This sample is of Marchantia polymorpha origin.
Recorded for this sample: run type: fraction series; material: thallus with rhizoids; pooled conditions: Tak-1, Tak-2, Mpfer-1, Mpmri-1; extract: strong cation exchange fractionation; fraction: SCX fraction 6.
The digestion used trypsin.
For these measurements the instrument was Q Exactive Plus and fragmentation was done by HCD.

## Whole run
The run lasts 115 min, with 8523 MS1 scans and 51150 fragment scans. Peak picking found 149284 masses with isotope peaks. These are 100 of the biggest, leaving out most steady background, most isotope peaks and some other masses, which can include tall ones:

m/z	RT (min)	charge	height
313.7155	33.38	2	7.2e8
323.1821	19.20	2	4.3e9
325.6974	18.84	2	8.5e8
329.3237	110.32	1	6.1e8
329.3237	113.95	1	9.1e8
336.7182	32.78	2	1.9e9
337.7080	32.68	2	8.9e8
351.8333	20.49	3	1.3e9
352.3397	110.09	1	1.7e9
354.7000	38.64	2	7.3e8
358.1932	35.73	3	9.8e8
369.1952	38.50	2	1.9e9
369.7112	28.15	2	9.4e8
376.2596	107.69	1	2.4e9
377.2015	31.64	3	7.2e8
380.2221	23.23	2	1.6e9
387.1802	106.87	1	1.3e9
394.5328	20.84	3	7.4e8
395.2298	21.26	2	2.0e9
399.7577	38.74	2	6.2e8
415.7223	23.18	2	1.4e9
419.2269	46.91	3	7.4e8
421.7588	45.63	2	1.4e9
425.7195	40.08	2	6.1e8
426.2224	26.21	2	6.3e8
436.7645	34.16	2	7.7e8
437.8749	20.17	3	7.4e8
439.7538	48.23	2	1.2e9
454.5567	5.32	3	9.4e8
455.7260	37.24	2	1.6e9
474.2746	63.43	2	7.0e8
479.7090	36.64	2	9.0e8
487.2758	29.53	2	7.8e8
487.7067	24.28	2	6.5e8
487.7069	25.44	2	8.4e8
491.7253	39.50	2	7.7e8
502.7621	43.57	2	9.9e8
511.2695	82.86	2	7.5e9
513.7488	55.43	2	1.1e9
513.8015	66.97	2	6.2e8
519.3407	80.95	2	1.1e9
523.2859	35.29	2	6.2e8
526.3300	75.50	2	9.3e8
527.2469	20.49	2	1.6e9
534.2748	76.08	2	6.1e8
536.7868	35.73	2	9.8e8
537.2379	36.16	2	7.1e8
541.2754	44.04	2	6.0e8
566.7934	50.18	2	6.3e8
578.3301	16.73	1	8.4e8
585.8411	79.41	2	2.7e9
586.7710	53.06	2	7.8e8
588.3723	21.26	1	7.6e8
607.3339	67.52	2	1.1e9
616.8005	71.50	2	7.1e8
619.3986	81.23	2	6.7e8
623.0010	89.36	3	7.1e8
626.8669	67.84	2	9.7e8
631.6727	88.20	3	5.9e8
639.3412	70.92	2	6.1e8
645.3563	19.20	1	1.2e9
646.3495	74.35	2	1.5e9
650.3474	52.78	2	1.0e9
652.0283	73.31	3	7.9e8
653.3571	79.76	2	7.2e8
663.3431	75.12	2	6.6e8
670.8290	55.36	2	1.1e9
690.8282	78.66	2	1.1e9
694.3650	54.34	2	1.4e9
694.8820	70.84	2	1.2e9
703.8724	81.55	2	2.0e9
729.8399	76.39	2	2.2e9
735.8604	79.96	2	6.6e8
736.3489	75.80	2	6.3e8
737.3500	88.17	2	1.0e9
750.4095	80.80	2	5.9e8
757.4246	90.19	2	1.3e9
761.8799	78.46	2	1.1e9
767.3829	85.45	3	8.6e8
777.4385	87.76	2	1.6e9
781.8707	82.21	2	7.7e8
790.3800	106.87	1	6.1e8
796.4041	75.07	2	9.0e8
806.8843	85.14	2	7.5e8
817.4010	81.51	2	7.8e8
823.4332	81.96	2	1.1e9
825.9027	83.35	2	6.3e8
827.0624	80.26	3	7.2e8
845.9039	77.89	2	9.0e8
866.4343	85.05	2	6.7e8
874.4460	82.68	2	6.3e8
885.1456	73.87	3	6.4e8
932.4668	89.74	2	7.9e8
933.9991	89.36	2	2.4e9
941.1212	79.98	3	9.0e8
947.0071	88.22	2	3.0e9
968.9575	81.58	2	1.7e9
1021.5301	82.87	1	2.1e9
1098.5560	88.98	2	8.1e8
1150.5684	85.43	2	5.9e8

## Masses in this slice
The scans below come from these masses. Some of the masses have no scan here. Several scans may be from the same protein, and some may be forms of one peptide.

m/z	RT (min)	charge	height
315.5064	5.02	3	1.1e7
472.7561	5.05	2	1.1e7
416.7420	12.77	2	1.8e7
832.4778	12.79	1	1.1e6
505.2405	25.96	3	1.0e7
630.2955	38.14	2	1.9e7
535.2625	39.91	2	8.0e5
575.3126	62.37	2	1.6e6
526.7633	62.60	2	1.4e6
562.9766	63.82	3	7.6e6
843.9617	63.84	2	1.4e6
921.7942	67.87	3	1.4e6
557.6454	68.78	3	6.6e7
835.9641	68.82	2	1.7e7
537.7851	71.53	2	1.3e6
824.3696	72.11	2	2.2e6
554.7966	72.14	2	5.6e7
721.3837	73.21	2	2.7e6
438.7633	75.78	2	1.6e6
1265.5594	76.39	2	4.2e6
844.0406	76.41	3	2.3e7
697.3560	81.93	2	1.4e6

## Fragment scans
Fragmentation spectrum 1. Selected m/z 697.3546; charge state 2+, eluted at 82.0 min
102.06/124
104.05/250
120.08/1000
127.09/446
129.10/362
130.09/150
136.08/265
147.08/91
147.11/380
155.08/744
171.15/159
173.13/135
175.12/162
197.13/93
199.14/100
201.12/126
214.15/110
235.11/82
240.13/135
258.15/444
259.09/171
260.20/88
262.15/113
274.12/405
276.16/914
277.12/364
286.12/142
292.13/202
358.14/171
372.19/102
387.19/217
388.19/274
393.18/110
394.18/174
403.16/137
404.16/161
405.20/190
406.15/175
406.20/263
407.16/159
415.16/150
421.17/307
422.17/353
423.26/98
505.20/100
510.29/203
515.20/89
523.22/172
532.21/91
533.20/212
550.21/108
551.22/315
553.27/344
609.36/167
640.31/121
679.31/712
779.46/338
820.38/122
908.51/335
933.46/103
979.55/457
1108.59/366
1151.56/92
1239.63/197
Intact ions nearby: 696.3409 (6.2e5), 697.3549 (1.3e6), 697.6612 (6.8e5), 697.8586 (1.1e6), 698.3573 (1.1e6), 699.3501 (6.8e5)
Best candidate: GPMEAEGIVSYLK, probability 0.99
Annotated peaks: 102.06: immonium E, 104.05: immonium M, 127.09: a2, 129.10: y1-H2O, 130.09: y1-NH3, 136.08: immonium Y, 147.11: y1, 155.08: b2, 260.20: y2, 286.12: b3, 358.14: internal PME, 415.16: b4, 423.26: y3, 510.29: y4, 609.36: y5, 779.46: y7, 908.51: y8, 979.55: y9, 1108.59: y10, 1239.63: y11

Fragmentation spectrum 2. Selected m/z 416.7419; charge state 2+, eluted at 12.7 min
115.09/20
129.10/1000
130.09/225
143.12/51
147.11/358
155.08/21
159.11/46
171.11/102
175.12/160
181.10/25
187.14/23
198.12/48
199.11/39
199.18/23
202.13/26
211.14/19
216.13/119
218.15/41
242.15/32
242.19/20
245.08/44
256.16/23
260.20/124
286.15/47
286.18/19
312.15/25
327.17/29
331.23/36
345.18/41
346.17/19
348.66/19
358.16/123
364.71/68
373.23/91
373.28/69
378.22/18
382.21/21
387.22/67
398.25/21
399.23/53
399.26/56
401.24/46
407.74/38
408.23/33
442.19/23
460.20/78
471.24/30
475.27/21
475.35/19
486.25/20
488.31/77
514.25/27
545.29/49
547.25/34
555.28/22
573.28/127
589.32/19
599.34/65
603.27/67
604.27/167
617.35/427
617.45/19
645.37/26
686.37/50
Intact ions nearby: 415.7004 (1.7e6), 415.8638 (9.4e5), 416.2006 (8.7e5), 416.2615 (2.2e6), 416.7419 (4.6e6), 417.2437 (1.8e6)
Best candidate: SKEDIIK, probability 0.99
Annotated peaks: 129.10: y1-H2O, 130.09: y1-NH3, 147.11: y1, 198.12: b2-H2O, 199.11: b2-NH3, 216.13: b2, 242.19: y2-H2O, 245.08: internal ED, 260.20: y2, 327.17: b3-H2O, 345.18: b3, 358.16: internal EDI, 364.71: y6-NH3(2+), 373.23: y6(2+), 373.28: y3, 407.74: parent-H2O(2+), 408.23: parent-NH3(2+), 442.19: b4-H2O, 460.20: b4, 471.24: internal EDII, 486.25: internal KEDI, 488.31: y4, 545.29: a5, 555.28: b5-H2O, 573.28: b5, 599.34: y5-H2O, 617.35: y5, 686.37: b6

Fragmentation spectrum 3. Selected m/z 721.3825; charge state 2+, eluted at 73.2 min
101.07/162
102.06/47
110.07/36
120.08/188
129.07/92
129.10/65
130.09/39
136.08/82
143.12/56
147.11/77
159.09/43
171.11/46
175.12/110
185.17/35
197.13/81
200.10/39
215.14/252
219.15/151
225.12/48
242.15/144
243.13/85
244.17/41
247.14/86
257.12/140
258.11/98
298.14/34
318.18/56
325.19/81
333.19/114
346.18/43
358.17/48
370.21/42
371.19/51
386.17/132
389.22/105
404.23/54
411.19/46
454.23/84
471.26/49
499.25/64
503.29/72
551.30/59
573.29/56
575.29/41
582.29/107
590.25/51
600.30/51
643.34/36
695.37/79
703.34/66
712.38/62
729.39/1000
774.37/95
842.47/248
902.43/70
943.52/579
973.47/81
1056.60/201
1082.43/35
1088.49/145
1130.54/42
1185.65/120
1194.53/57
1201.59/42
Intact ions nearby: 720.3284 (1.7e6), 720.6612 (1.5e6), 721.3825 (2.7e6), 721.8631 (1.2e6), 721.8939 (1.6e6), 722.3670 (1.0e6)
Best candidate: GAQELTLPEGASLR, probability 0.90
Annotated peaks: 101.07: a2, 102.06: immonium E, 129.07: b2, 175.12: y1, 197.13: internal LT-H2O, 200.10: internal AQ, 215.14: internal LT, 225.12: internal EL-H2O, 243.13: internal EL, 257.12: b3, 258.11: internal QE, 358.17: a4, 371.19: internal QEL, 386.17: b4, 499.25: b5, 503.29: y5, 582.29: b6-H2O, 600.30: b6, 695.37: b7-H2O, 712.38: parent-H2O(2+), 729.39: y7, 842.47: y8, 943.52: y9, 1056.60: y10, 1185.65: y11
Probably co-isolated: AGLLDAQALEDGNR/2 at m/z 721.86, with 242.15: b3, 346.18: y3, 590.25: y5, 703.34: y6, 774.37: y7, 902.43: y8, 973.47: y9, 1088.49: y10

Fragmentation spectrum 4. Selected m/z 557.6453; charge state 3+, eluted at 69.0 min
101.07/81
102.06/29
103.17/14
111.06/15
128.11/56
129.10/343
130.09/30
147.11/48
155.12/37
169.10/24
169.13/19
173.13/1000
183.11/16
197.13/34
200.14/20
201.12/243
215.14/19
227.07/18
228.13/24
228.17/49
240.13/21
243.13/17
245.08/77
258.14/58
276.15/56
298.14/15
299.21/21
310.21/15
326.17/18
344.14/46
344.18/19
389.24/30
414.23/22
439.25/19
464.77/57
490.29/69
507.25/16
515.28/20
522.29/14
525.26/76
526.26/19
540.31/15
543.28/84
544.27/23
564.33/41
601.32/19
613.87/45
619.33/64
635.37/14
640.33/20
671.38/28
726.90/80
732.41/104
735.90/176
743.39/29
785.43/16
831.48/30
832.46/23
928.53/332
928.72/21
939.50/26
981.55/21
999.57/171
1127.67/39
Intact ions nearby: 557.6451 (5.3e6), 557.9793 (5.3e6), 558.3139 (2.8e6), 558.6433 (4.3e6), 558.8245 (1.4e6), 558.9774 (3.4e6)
Best candidate: TVEDVKAPVIETIEK, probability 0.99
Annotated peaks: 102.06: immonium E, 129.10: y1-H2O, 130.09: y1-NH3, 147.11: y1, 169.10: internal AP, 169.13: internal PV-CO, 173.13: a2, 183.11: b2-H2O, 197.13: internal PV, 200.14: internal KA, 201.12: b2, 215.14: internal TI, 227.07: internal ED-H2O, 228.17: internal VK, 243.13: internal IE, 245.08: internal ED, 258.14: y2-H2O, 276.15: y2, 299.21: internal VKA, 310.21: internal PVI, 326.17: internal IET-H2O, 344.14: internal VED, 344.18: internal IET, 389.24: y3, 414.23: internal DVKA, 439.25: internal PVIE, 464.77: y8(2+), 490.29: y4, 540.31: internal PVIET, 564.33: y10(2+), 601.32: y5-H2O, 613.87: y11(2+), 619.33: y5, 671.38: y12(2+), 726.90: y13-H2O(2+), 732.41: y6, 735.90: y13(2+), 743.39: b7, 785.43: y14(2+), 831.48: y7, 928.53: y8, 999.57: y9, 1127.67: y10

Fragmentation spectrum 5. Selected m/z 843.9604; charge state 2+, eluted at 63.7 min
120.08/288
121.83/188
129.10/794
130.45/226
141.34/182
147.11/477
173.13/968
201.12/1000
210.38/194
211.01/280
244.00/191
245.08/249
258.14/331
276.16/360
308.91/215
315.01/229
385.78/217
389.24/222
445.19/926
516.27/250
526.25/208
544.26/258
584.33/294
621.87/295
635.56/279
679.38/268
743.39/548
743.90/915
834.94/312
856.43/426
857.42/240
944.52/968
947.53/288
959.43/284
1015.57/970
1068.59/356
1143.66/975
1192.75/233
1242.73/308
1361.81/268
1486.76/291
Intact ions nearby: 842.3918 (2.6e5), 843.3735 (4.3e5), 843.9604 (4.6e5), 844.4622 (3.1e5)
Relative to scan 4, this peptide measures about 15.99 Da heavier. Shared peaks include that scan's b2, b7, y1, y2 and y3. Moved by the same mass, divided by the ion's charge: scan 4's y8 to 944.52, y9 to 1015.57, y10 to 1143.66, y11(2+) to 621.87, y12(2+) to 679.38.
Best candidate: TVEDVKAP[Oxidation]VIETIEK, probability 0.85
Annotated peaks: 129.10: y1-H2O, 147.11: y1, 173.13: a2, 201.12: b2, 245.08: internal ED, 258.14: y2-H2O, 276.16: y2, 389.24: y3, 445.19: b4, 516.27: a5, 526.25: b5-H2O, 544.26: b5, 621.87: y11(2+), 679.38: y12(2+), 743.39: b7, 743.90: y13(2+), 856.43: b8, 944.52: y8, 1015.57: y9, 1068.59: b10, 1143.66: y10, 1242.73: y11

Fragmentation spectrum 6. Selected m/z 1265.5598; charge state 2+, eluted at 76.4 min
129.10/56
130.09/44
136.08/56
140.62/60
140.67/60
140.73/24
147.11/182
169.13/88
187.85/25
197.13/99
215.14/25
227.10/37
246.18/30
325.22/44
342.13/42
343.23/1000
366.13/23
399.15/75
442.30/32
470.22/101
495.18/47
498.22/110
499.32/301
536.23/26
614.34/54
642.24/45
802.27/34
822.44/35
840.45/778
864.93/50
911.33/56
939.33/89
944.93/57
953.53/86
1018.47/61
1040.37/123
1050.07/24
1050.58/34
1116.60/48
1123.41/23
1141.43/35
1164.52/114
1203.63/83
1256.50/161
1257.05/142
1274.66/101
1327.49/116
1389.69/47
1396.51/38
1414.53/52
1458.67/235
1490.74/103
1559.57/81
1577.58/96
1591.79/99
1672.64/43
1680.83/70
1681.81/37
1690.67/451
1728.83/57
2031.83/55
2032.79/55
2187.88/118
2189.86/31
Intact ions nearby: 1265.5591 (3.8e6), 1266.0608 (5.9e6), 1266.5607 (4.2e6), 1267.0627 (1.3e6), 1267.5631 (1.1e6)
Best candidate: SDYEFC[Carbamidomethyl]HTTDASYIPEDGVPVK, probability 0.99
Annotated peaks: 129.10: y1-H2O, 130.09: y1-NH3, 136.08: immonium Y, 147.11: y1, 169.13: internal VP-CO, 197.13: internal VP, 227.10: internal PE, 246.18: y2, 325.22: y3-H2O, 342.13: internal PED, 343.23: y3, 366.13: b3, 399.15: internal PEDG, 442.30: y4, 495.18: b4, 498.22: internal PEDGV, 499.32: y5, 614.34: y6, 642.24: b5, 802.27: b6, 822.44: y8-H2O, 840.45: y8, 864.93: y16(2+), 911.33: a7, 939.33: b7, 944.93: y17(2+), 953.53: y9, 1018.47: y18(2+), 1040.37: b8, 1116.60: y10, 1123.41: b9-H2O, 1141.43: b9, 1164.52: y20(2+), 1203.63: y11, 1257.05: parent-NH3(2+), 1274.66: y12, 1327.49: b11, 1389.69: y13, 1396.51: b12-H2O, 1414.53: b12, 1490.74: y14, 1559.57: b13-H2O, 1577.58: b13, 1591.79: y15, 1672.64: b14-H2O, 1690.67: b14, 1728.83: y16, 2031.83: b17, 2187.88: b19

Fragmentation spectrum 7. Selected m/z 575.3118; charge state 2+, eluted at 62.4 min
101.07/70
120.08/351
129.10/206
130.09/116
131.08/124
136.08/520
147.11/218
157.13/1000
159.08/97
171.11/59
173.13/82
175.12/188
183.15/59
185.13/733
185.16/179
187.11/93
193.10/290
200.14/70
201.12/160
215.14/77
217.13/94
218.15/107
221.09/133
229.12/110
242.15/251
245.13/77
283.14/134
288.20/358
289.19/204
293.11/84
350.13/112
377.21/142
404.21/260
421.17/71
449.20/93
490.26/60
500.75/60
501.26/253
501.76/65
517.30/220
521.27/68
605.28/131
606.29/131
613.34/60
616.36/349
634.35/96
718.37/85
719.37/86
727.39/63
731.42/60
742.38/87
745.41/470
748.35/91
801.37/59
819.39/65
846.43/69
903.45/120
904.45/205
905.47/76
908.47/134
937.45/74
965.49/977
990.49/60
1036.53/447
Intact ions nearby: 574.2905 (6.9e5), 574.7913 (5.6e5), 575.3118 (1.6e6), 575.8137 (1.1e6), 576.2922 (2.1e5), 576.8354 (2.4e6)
Best candidate: LAGYEVIDAAK, probability 0.99
Annotated peaks: 129.10: y1-H2O, 130.09: y1-NH3, 136.08: immonium Y, 147.11: y1, 157.13: a2, 185.13: b2, 193.10: internal GY-CO, 200.14: y2-H2O, 201.12: y2-NH3, 218.15: y2, 221.09: internal GY, 229.12: internal EV, 242.15: b3, 289.19: y3, 293.11: internal YE, 350.13: internal GYE, 404.21: y4, 421.17: internal AGYE, 449.20: internal GYEV, 517.30: y5, 616.36: y6, 727.39: y7-H2O, 745.41: y7, 908.47: y8, 965.49: y9, 1036.53: y10

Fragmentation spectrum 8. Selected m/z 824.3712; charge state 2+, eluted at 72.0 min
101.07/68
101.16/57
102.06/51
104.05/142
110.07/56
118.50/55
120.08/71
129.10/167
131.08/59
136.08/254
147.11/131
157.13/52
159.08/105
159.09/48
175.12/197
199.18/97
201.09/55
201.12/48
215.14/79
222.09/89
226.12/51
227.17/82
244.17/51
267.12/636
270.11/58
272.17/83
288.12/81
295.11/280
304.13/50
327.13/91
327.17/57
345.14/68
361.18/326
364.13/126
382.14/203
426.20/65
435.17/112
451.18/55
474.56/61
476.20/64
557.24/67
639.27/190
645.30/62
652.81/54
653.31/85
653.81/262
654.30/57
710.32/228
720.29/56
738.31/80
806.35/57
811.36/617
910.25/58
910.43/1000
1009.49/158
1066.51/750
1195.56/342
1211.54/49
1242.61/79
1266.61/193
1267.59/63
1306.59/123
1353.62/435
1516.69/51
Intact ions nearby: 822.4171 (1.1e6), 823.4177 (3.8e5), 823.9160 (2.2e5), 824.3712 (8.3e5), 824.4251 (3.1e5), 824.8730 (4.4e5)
Best candidate: MYSAEGVVTAYDGER, probability 0.99
Annotated peaks: 102.06: immonium E, 104.05: immonium M, 131.08: internal SA-CO, 136.08: immonium Y, 159.08: internal SA, 175.12: y1, 201.09: internal AE, 201.12: internal VT, 267.12: a2, 270.11: internal SAE-H2O, 288.12: internal SAE, 295.11: b2, 345.14: internal SAEG, 361.18: y3, 364.13: b3-H2O, 382.14: b3, 435.17: b4-H2O, 451.18: internal YSAE, 476.20: y4, 639.27: y5, 710.32: y6, 738.31: b7, 811.36: y7, 910.43: y8, 1009.49: y9, 1066.51: y10, 1195.56: y11, 1266.61: y12, 1353.62: y13, 1516.69: y14

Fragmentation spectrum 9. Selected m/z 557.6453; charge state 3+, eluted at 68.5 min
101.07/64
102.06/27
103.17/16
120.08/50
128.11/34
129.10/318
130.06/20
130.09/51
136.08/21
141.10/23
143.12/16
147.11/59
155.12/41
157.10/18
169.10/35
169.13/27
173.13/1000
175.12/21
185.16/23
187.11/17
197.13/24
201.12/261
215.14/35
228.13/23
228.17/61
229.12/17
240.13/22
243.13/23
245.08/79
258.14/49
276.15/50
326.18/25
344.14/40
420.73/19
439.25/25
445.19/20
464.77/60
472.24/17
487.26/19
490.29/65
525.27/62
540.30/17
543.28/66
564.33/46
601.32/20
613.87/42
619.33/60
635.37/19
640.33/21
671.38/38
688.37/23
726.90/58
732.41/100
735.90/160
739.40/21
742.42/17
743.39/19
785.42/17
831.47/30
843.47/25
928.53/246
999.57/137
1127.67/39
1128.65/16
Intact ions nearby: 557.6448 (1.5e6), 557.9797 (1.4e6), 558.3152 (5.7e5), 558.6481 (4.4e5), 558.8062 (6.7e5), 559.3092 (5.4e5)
Same precursor as scan 4. The peaks in common include scan 4's y8, y8(2+), y9, y10, y10(2+), y11(2+), y12(2+) and y13(2+).
Best candidate: TVEDVKAPVIETIEK, probability 0.99
Annotated peaks: 102.06: immonium E, 129.10: y1-H2O, 130.09: y1-NH3, 141.10: internal AP-CO, 147.11: y1, 169.10: internal AP, 169.13: internal PV-CO, 173.13: a2, 197.13: internal PV, 201.12: b2, 215.14: internal TI, 228.17: internal VK, 229.12: internal VE, 243.13: internal IE, 245.08: internal ED, 258.14: y2-H2O, 276.15: y2, 344.14: internal VED, 420.73: b8(2+), 439.25: internal PVIE, 445.19: b4, 464.77: y8(2+), 472.24: internal EDVK, 490.29: y4, 540.30: internal PVIET, 564.33: y10(2+), 601.32: y5-H2O, 613.87: y11(2+), 619.33: y5, 671.38: y12(2+), 726.90: y13-H2O(2+), 732.41: y6, 735.90: y13(2+), 743.39: b7, 831.47: y7, 928.53: y8, 999.57: y9, 1127.67: y10

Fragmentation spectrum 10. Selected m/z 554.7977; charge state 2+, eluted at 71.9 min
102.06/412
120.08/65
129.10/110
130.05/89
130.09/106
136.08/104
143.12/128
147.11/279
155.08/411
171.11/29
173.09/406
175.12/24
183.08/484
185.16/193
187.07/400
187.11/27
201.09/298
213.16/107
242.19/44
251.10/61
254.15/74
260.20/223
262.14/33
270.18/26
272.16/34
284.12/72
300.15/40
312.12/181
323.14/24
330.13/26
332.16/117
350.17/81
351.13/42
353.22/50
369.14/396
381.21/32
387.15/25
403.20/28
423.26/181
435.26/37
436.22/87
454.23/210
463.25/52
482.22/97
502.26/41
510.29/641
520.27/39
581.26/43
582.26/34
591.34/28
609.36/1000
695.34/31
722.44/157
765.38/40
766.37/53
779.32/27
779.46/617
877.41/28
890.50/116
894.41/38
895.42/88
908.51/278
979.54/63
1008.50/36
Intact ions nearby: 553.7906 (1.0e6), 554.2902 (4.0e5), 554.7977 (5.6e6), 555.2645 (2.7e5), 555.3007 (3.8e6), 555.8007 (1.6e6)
Relative to scan 1, this peptide measures about 285.11 Da lighter. The peaks in common include scan 1's y1, y2, y3, y4, y5, y7, y8 and y9.
Best candidate: EAEGIVSYLK, probability 0.99
Annotated peaks: 102.06: a1, 129.10: y1-H2O, 130.09: y1-NH3, 136.08: immonium Y, 143.12: internal GI-CO, 147.11: y1, 171.11: internal GI, 173.09: a2, 183.08: b2-H2O, 185.16: internal IV-CO, 187.07: internal EG, 187.11: internal VS, 201.09: b2, 213.16: internal IV, 242.19: y2-H2O, 251.10: internal SY, 260.20: y2, 270.18: internal GIV, 300.15: internal EGI, 312.12: b3-H2O, 330.13: b3, 332.16: internal VSY-H2O, 350.17: internal VSY, 369.14: b4-H2O, 387.15: b4, 423.26: y3, 463.25: internal IVSY, 482.22: b5-H2O, 510.29: y4, 591.34: y5-H2O, 609.36: y5, 722.44: y6, 779.46: y7, 890.50: y8-H2O, 908.51: y8, 979.54: y9

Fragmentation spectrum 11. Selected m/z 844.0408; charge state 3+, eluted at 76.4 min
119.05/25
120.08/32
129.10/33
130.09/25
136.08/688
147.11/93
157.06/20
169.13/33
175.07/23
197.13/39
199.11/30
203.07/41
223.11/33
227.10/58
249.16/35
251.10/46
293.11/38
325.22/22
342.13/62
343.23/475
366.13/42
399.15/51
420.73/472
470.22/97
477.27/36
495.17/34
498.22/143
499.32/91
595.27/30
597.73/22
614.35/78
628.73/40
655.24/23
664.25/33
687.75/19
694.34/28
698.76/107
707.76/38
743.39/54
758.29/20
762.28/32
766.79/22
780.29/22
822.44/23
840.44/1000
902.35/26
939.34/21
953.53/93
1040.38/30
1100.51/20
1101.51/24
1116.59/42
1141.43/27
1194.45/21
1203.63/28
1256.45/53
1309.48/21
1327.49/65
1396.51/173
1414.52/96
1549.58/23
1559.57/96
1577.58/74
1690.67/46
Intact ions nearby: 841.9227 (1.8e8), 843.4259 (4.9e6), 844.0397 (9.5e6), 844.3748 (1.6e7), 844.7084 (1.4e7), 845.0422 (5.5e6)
Same neutral mass as scan 6, at another charge and at about the same time. The peaks in common include scan 6's y1, y3, y5, y6, y8, y9, y10 and y11.
Best candidate: SDYEFC[Carbamidomethyl]HTTDASYIPEDGVPVK, probability 0.99
Annotated peaks: 120.08: immonium F, 129.10: y1-H2O, 130.09: y1-NH3, 136.08: immonium Y, 147.11: y1, 169.13: internal VP-CO, 175.07: a2, 197.13: internal VP, 199.11: internal PE-CO, 203.07: b2, 223.11: internal SY-CO, 227.10: internal PE, 251.10: internal SY, 293.11: internal YE, 325.22: y3-H2O, 342.13: internal PED, 343.23: y3, 366.13: b3, 399.15: internal PEDG, 420.73: y8(2+), 477.27: y9(2+), 495.17: b4, 498.22: internal PEDGV, 499.32: y5, 595.27: internal PEDGVP, 614.35: y6, 628.73: b10(2+), 655.24: b11-H2O(2+), 664.25: b11(2+), 698.76: b12-H2O(2+), 707.76: b12(2+), 743.39: y7, 780.29: b13-H2O(2+), 822.44: y8-H2O, 840.44: y8, 953.53: y9, 1040.38: b8, 1116.59: y10, 1141.43: b9, 1203.63: y11, 1256.45: b10, 1309.48: b11-H2O, 1327.49: b11, 1396.51: b12-H2O, 1414.52: b12, 1549.58: a13, 1559.57: b13-H2O, 1577.58: b13, 1690.67: b14

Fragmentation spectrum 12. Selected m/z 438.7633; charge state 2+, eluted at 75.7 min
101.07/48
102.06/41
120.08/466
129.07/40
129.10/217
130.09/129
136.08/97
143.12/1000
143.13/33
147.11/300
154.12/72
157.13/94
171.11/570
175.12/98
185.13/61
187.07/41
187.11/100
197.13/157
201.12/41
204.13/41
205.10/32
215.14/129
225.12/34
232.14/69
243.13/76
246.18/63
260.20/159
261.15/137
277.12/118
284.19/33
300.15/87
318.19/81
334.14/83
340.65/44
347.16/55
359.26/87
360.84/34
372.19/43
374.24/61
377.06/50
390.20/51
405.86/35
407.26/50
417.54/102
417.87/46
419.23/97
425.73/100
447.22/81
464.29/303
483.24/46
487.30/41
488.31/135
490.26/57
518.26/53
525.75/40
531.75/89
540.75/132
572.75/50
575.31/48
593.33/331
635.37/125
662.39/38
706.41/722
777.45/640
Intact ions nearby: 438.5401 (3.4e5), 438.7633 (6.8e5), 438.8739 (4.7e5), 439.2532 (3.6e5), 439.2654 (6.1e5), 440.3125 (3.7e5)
Best candidate: VALEGFLK, probability 0.99
Annotated peaks: 102.06: immonium E, 120.08: immonium F, 129.10: y1-H2O, 130.09: y1-NH3, 143.12: a2, 147.11: y1, 157.13: internal AL-CO, 171.11: b2, 185.13: internal AL, 187.07: internal EG, 205.10: internal GF, 215.14: internal LE-CO, 225.12: internal LE-H2O, 243.13: internal LE, 260.20: y2, 284.19: b3, 300.15: internal LEG, 334.14: internal EGF, 407.26: y3, 447.22: internal LEGF, 464.29: y4, 575.31: y5-H2O, 593.33: y5, 706.41: y6, 777.45: y7

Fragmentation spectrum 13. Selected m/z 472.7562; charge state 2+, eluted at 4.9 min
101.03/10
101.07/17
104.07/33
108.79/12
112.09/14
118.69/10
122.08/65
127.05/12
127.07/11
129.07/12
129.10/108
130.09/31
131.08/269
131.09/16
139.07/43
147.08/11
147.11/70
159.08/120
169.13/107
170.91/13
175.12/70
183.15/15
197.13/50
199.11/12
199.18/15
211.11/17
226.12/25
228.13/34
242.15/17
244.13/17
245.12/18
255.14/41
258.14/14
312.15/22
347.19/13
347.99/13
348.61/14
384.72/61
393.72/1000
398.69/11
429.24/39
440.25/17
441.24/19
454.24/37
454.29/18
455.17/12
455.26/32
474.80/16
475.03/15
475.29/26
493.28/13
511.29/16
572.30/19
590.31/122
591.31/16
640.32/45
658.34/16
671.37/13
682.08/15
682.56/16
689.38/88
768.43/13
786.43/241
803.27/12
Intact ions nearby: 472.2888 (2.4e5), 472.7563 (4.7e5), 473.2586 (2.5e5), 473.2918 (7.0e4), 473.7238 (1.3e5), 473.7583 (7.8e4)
Best candidate: SAPVDKAEK, probability 0.99
Annotated peaks: 129.10: y1-H2O, 130.09: y1-NH3, 131.08: a2, 147.11: y1, 159.08: b2, 169.13: internal PV-CO, 197.13: internal PV, 228.13: a3, 244.13: internal DK, 258.14: y2-H2O, 312.15: internal PVD, 347.19: y3, 384.72: y7-H2O(2+), 393.72: y7(2+), 429.24: y8(2+), 440.25: internal PVDK, 475.29: y4, 511.29: internal PVDKA, 572.30: y5-H2O, 590.31: y5, 640.32: internal PVDKAE, 671.37: y6-H2O, 689.38: y6, 786.43: y7

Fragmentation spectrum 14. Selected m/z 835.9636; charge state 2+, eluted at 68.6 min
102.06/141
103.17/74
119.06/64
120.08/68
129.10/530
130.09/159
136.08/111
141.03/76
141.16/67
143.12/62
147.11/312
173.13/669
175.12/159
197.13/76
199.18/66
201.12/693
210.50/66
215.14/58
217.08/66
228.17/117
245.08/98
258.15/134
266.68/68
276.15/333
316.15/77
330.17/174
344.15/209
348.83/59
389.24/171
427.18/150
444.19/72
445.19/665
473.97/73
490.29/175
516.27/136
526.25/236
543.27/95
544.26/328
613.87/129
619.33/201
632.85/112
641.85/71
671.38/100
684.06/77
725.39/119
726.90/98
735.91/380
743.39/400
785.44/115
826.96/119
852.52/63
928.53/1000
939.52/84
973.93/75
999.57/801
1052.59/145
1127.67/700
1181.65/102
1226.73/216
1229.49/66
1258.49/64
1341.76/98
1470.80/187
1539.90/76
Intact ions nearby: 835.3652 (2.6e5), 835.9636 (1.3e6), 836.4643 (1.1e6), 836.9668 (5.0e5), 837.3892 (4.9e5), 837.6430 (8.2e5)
The same neutral mass as scan 4, at another charge and at about the same time. Recurring here: scan 4's y5, y8, y9, y10, y11(2+), y12(2+), y13(2+) and y14(2+).
Best candidate: TVEDVKAPVIETIEK, probability 0.99
Annotated peaks: 102.06: immonium E, 129.10: y1-H2O, 130.09: y1-NH3, 147.11: y1, 173.13: a2, 197.13: internal PV, 201.12: b2, 215.14: internal TI, 217.08: internal ED-CO, 228.17: internal VK, 245.08: internal ED, 258.15: y2-H2O, 276.15: y2, 330.17: b3, 344.15: internal VED, 389.24: y3, 427.18: b4-H2O, 445.19: b4, 490.29: y4, 516.27: a5, 526.25: b5-H2O, 544.26: b5, 613.87: y11(2+), 619.33: y5, 632.85: b12-H2O(2+), 641.85: b12(2+), 671.38: y12(2+), 725.39: b7-H2O, 726.90: y13-H2O(2+), 735.91: y13(2+), 743.39: b7, 785.44: y14(2+), 826.96: parent-H2O(2+), 928.53: y8, 939.52: b9, 999.57: y9, 1052.59: b10, 1127.67: y10, 1181.65: b11, 1226.73: y11, 1341.76: y12, 1470.80: y13

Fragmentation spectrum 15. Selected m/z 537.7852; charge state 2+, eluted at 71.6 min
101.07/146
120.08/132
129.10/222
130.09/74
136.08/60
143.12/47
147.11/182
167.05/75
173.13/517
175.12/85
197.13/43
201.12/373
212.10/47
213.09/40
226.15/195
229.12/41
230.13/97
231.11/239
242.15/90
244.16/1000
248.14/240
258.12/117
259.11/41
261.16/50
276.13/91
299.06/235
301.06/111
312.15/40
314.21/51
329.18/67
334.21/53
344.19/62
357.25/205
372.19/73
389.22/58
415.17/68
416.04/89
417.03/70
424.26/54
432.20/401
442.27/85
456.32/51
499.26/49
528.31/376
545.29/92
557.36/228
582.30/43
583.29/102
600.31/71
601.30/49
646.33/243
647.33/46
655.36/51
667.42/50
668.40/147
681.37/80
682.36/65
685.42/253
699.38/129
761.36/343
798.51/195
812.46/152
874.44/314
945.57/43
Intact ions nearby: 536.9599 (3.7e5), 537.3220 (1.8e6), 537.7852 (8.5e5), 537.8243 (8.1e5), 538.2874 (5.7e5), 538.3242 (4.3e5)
Best candidate: SLLDTIPC[Carbamidomethyl]R, probability 0.99
Annotated peaks: 173.13: a2, 175.12: y1, 201.12: b2, 314.21: b3, 415.17: y3-NH3, 432.20: y3, 545.29: y4, 646.33: y5, 761.36: y6, 874.44: y7
Probably co-isolated: QFIQTVLPK/2 at m/z 537.32, with 147.11: y1, 244.16: y2, 276.13: b2, 357.25: y3, 389.22: b3, 456.32: y4, 557.36: y5, 685.42: y6, 798.51: y7, 945.57: y8

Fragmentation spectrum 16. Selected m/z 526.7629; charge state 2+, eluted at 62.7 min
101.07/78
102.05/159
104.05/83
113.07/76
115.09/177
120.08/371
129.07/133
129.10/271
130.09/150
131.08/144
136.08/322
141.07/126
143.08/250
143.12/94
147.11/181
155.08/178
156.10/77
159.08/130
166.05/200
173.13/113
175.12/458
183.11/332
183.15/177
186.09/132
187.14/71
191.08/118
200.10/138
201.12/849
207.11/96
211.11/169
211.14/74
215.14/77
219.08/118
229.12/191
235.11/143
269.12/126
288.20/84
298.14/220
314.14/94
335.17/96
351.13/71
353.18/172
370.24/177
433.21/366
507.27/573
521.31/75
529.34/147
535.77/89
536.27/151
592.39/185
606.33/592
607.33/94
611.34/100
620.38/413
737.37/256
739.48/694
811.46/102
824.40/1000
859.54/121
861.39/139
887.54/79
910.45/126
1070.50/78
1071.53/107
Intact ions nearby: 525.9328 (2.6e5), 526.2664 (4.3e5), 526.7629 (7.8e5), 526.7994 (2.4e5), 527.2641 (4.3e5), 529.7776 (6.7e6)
Best candidate: EVSMVNAFR, probability 0.99
Annotated peaks: 102.05: a1, 104.05: immonium M, 120.08: immonium F, 175.12: y1, 201.12: a2, 211.11: b2-H2O, 229.12: b2, 298.14: b3-H2O, 507.27: y4, 606.33: y5, 737.37: y6, 824.40: y7

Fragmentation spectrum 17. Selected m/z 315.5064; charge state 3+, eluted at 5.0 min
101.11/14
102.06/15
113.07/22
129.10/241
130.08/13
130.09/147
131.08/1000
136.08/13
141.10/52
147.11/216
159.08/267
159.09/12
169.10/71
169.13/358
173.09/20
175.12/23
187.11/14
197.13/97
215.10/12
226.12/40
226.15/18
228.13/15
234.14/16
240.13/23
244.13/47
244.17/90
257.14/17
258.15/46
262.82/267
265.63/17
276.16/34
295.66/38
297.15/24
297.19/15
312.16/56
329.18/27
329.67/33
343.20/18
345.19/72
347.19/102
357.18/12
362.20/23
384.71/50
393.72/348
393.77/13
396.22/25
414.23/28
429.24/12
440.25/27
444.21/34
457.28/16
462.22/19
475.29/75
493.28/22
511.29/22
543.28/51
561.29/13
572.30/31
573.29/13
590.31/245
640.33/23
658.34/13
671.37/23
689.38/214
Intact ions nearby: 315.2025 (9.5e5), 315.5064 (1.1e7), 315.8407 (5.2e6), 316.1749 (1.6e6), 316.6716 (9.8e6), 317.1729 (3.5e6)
Same neutral mass as scan 13, at another charge and at about the same time. The peaks in common include that scan's b2, y1, y3, y4, y5, y6, y7(2+) and y8(2+).
Best candidate: SAPVDKAEK, probability 0.99
Annotated peaks: 101.11: immonium K, 102.06: immonium E, 129.10: y1-H2O, 130.09: y1-NH3, 131.08: a2, 141.10: internal AP-CO, 147.11: y1, 159.08: b2, 169.10: internal AP, 169.13: internal PV-CO, 187.11: internal VD-CO, 197.13: internal PV, 215.10: internal VD, 228.13: a3, 244.13: internal DK, 258.15: y2-H2O, 262.82: y7(3+), 276.16: y2, 295.66: y5(2+), 312.16: internal PVD, 329.18: y3-H2O, 343.20: internal VDK, 345.19: y6(2+), 347.19: y3, 384.71: y7-H2O(2+), 393.72: y7(2+), 414.23: internal VDKA, 429.24: y8(2+), 440.25: internal PVDK, 444.21: internal DKAE, 457.28: y4-H2O, 475.29: y4, 511.29: internal PVDKA, 572.30: y5-H2O, 590.31: y5, 640.33: internal PVDKAE, 671.37: y6-H2O, 689.38: y6

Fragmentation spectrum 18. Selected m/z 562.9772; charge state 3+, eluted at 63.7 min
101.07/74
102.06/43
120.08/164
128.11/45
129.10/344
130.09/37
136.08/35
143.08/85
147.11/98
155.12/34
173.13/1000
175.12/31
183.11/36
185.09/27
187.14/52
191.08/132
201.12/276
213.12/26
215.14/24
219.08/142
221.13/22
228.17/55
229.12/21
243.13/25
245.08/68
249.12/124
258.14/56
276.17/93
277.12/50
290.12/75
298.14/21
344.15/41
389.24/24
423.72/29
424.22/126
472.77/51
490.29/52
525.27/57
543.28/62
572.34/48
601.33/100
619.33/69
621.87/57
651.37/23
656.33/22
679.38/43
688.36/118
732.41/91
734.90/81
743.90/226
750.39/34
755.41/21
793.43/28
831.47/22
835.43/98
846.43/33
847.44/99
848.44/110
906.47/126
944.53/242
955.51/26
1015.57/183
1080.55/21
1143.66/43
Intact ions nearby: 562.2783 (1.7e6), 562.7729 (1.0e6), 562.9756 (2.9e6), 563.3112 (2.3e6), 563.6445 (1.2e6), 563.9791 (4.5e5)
Same neutral mass as scan 5, at another charge and at about the same time. The peaks in common include scan 5's y1, y3, y8, y9, y10, y11(2+), y12(2+) and y13(2+).
Best candidate: TVEDVKAP[Oxidation]VIETIEK, probability 0.90
Annotated peaks: 102.06: immonium E, 129.10: y1-H2O, 130.09: y1-NH3, 147.11: y1, 173.13: a2, 183.11: b2-H2O, 185.09: internal AP[Oxidation], 187.14: internal TI-CO, 201.12: b2, 213.12: internal P[Oxidation]V, 215.14: internal TI, 228.17: internal VK, 229.12: internal VE, 243.13: internal IE, 245.08: internal ED, 258.14: y2-H2O, 344.15: internal VED, 389.24: y3, 472.77: y8(2+), 490.29: y4, 572.34: y10(2+), 619.33: y5, 621.87: y11(2+), 679.38: y12(2+), 732.41: y6, 734.90: y13-H2O(2+), 743.90: y13(2+), 793.43: y14(2+), 831.47: y7, 944.53: y8, 955.51: b9, 1015.57: y9, 1143.66: y10

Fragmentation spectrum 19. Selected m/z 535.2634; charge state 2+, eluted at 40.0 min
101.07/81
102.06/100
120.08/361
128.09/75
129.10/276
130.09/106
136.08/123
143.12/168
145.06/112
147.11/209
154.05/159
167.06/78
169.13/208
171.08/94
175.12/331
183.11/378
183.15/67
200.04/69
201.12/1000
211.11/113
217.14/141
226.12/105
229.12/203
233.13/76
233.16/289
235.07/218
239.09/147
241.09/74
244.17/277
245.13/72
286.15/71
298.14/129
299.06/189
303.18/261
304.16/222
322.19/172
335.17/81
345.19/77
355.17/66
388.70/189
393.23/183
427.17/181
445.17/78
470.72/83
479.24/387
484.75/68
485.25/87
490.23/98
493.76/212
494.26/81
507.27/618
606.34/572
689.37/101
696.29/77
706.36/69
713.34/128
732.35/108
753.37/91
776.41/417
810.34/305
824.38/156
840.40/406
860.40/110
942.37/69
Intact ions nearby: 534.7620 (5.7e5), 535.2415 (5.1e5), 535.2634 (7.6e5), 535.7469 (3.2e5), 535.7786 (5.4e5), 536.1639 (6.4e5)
Best candidate: EVSM[Oxidation]VNAFR as its M+1 isotope, probability 0.99
Annotated peaks: 102.06: a1, 120.08: immonium F, 175.12: y1, 201.12: a2, 211.11: b2-H2O, 229.12: b2, 298.14: b3-H2O, 322.19: y2, 393.23: y3, 445.17: b4-H2O, 507.27: y4, 606.34: y5, 689.37: y6-CH4SO, 753.37: y6, 776.41: y7-CH4SO, 840.40: y7

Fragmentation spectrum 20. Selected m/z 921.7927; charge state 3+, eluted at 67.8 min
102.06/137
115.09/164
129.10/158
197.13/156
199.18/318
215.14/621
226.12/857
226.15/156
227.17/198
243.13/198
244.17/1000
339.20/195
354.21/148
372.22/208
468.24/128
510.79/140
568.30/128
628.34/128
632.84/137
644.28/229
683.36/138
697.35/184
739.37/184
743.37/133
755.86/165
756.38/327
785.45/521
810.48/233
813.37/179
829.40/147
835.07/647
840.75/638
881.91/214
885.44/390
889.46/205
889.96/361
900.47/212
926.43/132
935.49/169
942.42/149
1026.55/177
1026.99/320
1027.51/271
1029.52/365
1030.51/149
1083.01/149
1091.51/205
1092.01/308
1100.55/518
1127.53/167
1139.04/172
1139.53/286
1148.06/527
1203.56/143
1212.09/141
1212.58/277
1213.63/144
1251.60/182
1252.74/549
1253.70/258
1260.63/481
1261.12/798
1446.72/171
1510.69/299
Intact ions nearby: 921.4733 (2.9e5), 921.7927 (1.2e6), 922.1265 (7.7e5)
Best candidate: ELPQLESRPVLDEENQEQQQQPK as its M+1 isotope, probability 0.90
Annotated peaks: 102.06: a1, 129.10: y1-H2O, 215.14: a2, 226.15: y2-H2O, 243.13: b2, 244.17: y2, 339.20: internal LPQ, 354.21: y3-H2O, 372.22: y3, 468.24: b4, 628.34: y5, 739.37: y6-NH3, 840.75: y21(3+), 885.44: y7, 935.49: b8-H2O, 1026.99: y17(2+), 1083.01: y18-NH3(2+), 1091.51: y18(2+), 1092.01: y18(2+) 13C, 1127.53: y9, 1139.04: y19-H2O(2+), 1148.06: y19(2+), 1203.56: y20-NH3(2+), 1212.09: y20(2+), 1251.60: b21-NH3(2+), 1260.63: y21(2+)

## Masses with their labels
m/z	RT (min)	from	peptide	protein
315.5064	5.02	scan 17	SAPVDKAEK	Protein disulfide-isomerase (A0AAF6B162)
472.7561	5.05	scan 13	SAPVDKAEK	Protein disulfide-isomerase (A0AAF6B162)
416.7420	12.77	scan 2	SKEDIIK	Protein disulfide-isomerase (A0AAF6B162)
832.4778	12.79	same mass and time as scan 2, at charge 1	SKEDIIK	Protein disulfide-isomerase (A0AAF6B162)
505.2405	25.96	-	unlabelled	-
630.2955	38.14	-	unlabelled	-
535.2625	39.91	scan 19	EVSM[Oxidation]VNAFR as its M+1 isotope	Small ribosomal subunit protein mS29 (A0AAF6APE1)
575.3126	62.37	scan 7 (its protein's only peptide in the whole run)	LAGYEVIDAAK	a variant or close relative of Peroxidase (A0A176VMZ6) (rests on one peptide)
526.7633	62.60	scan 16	EVSMVNAFR	Small ribosomal subunit protein mS29 (A0AAF6APE1)
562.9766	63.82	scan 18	TVEDVKAP[Oxidation]VIETIEK	Protein disulfide-isomerase (A0AAF6B162)
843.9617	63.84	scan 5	TVEDVKAP[Oxidation]VIETIEK	Protein disulfide-isomerase (A0AAF6B162)
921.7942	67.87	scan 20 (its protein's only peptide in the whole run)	ELPQLESRPVLDEENQEQQQQPK as its M+1 isotope	Uncharacterized protein (A0A176WN45) (rests on one peptide)
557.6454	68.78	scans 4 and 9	TVEDVKAPVIETIEK	Protein disulfide-isomerase (A0AAF6B162)
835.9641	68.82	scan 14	TVEDVKAPVIETIEK	Protein disulfide-isomerase (A0AAF6B162)
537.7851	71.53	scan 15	SLLDTIPC[Carbamidomethyl]R	Small ribosomal subunit protein mS29 (A0AAF6APE1)
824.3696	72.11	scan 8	MYSAEGVVTAYDGER	a variant or close relative of Protein disulfide-isomerase (A0AAF6B162)
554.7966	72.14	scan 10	EAEGIVSYLK	Protein disulfide-isomerase (A0AAF6B162)
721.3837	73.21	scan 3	GAQELTLPEGASLR	Small ribosomal subunit protein mS29 (A0AAF6APE1)
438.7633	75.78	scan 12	VALEGFLK	Small ribosomal subunit protein mS29 (A0AAF6APE1)
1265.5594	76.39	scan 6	SDYEFC[Carbamidomethyl]HTTDASYIPEDGVPVK	Protein disulfide-isomerase (A0AAF6B162)
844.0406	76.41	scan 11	SDYEFC[Carbamidomethyl]HTTDASYIPEDGVPVK	Protein disulfide-isomerase (A0AAF6B162)
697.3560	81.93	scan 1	GPMEAEGIVSYLK	a variant or close relative of Protein disulfide-isomerase (A0AAF6B162)

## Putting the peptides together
- Scans 1, 2, 4, 5, 6, 8, 9, 10, 11, 13, 14, 17 and 18: 7 peptides of Protein disulfide-isomerase (Mp_3g15650, A0AAF6B162) or of its close relatives.
- Scans 3, 12, 15, 16 and 19: 4 peptides of Small ribosomal subunit protein mS29 (Mp_1g12500, A0AAF6APE1). These scans cover residues 321-328, 332-340, 358-371 and 435-443 of its 531 residues.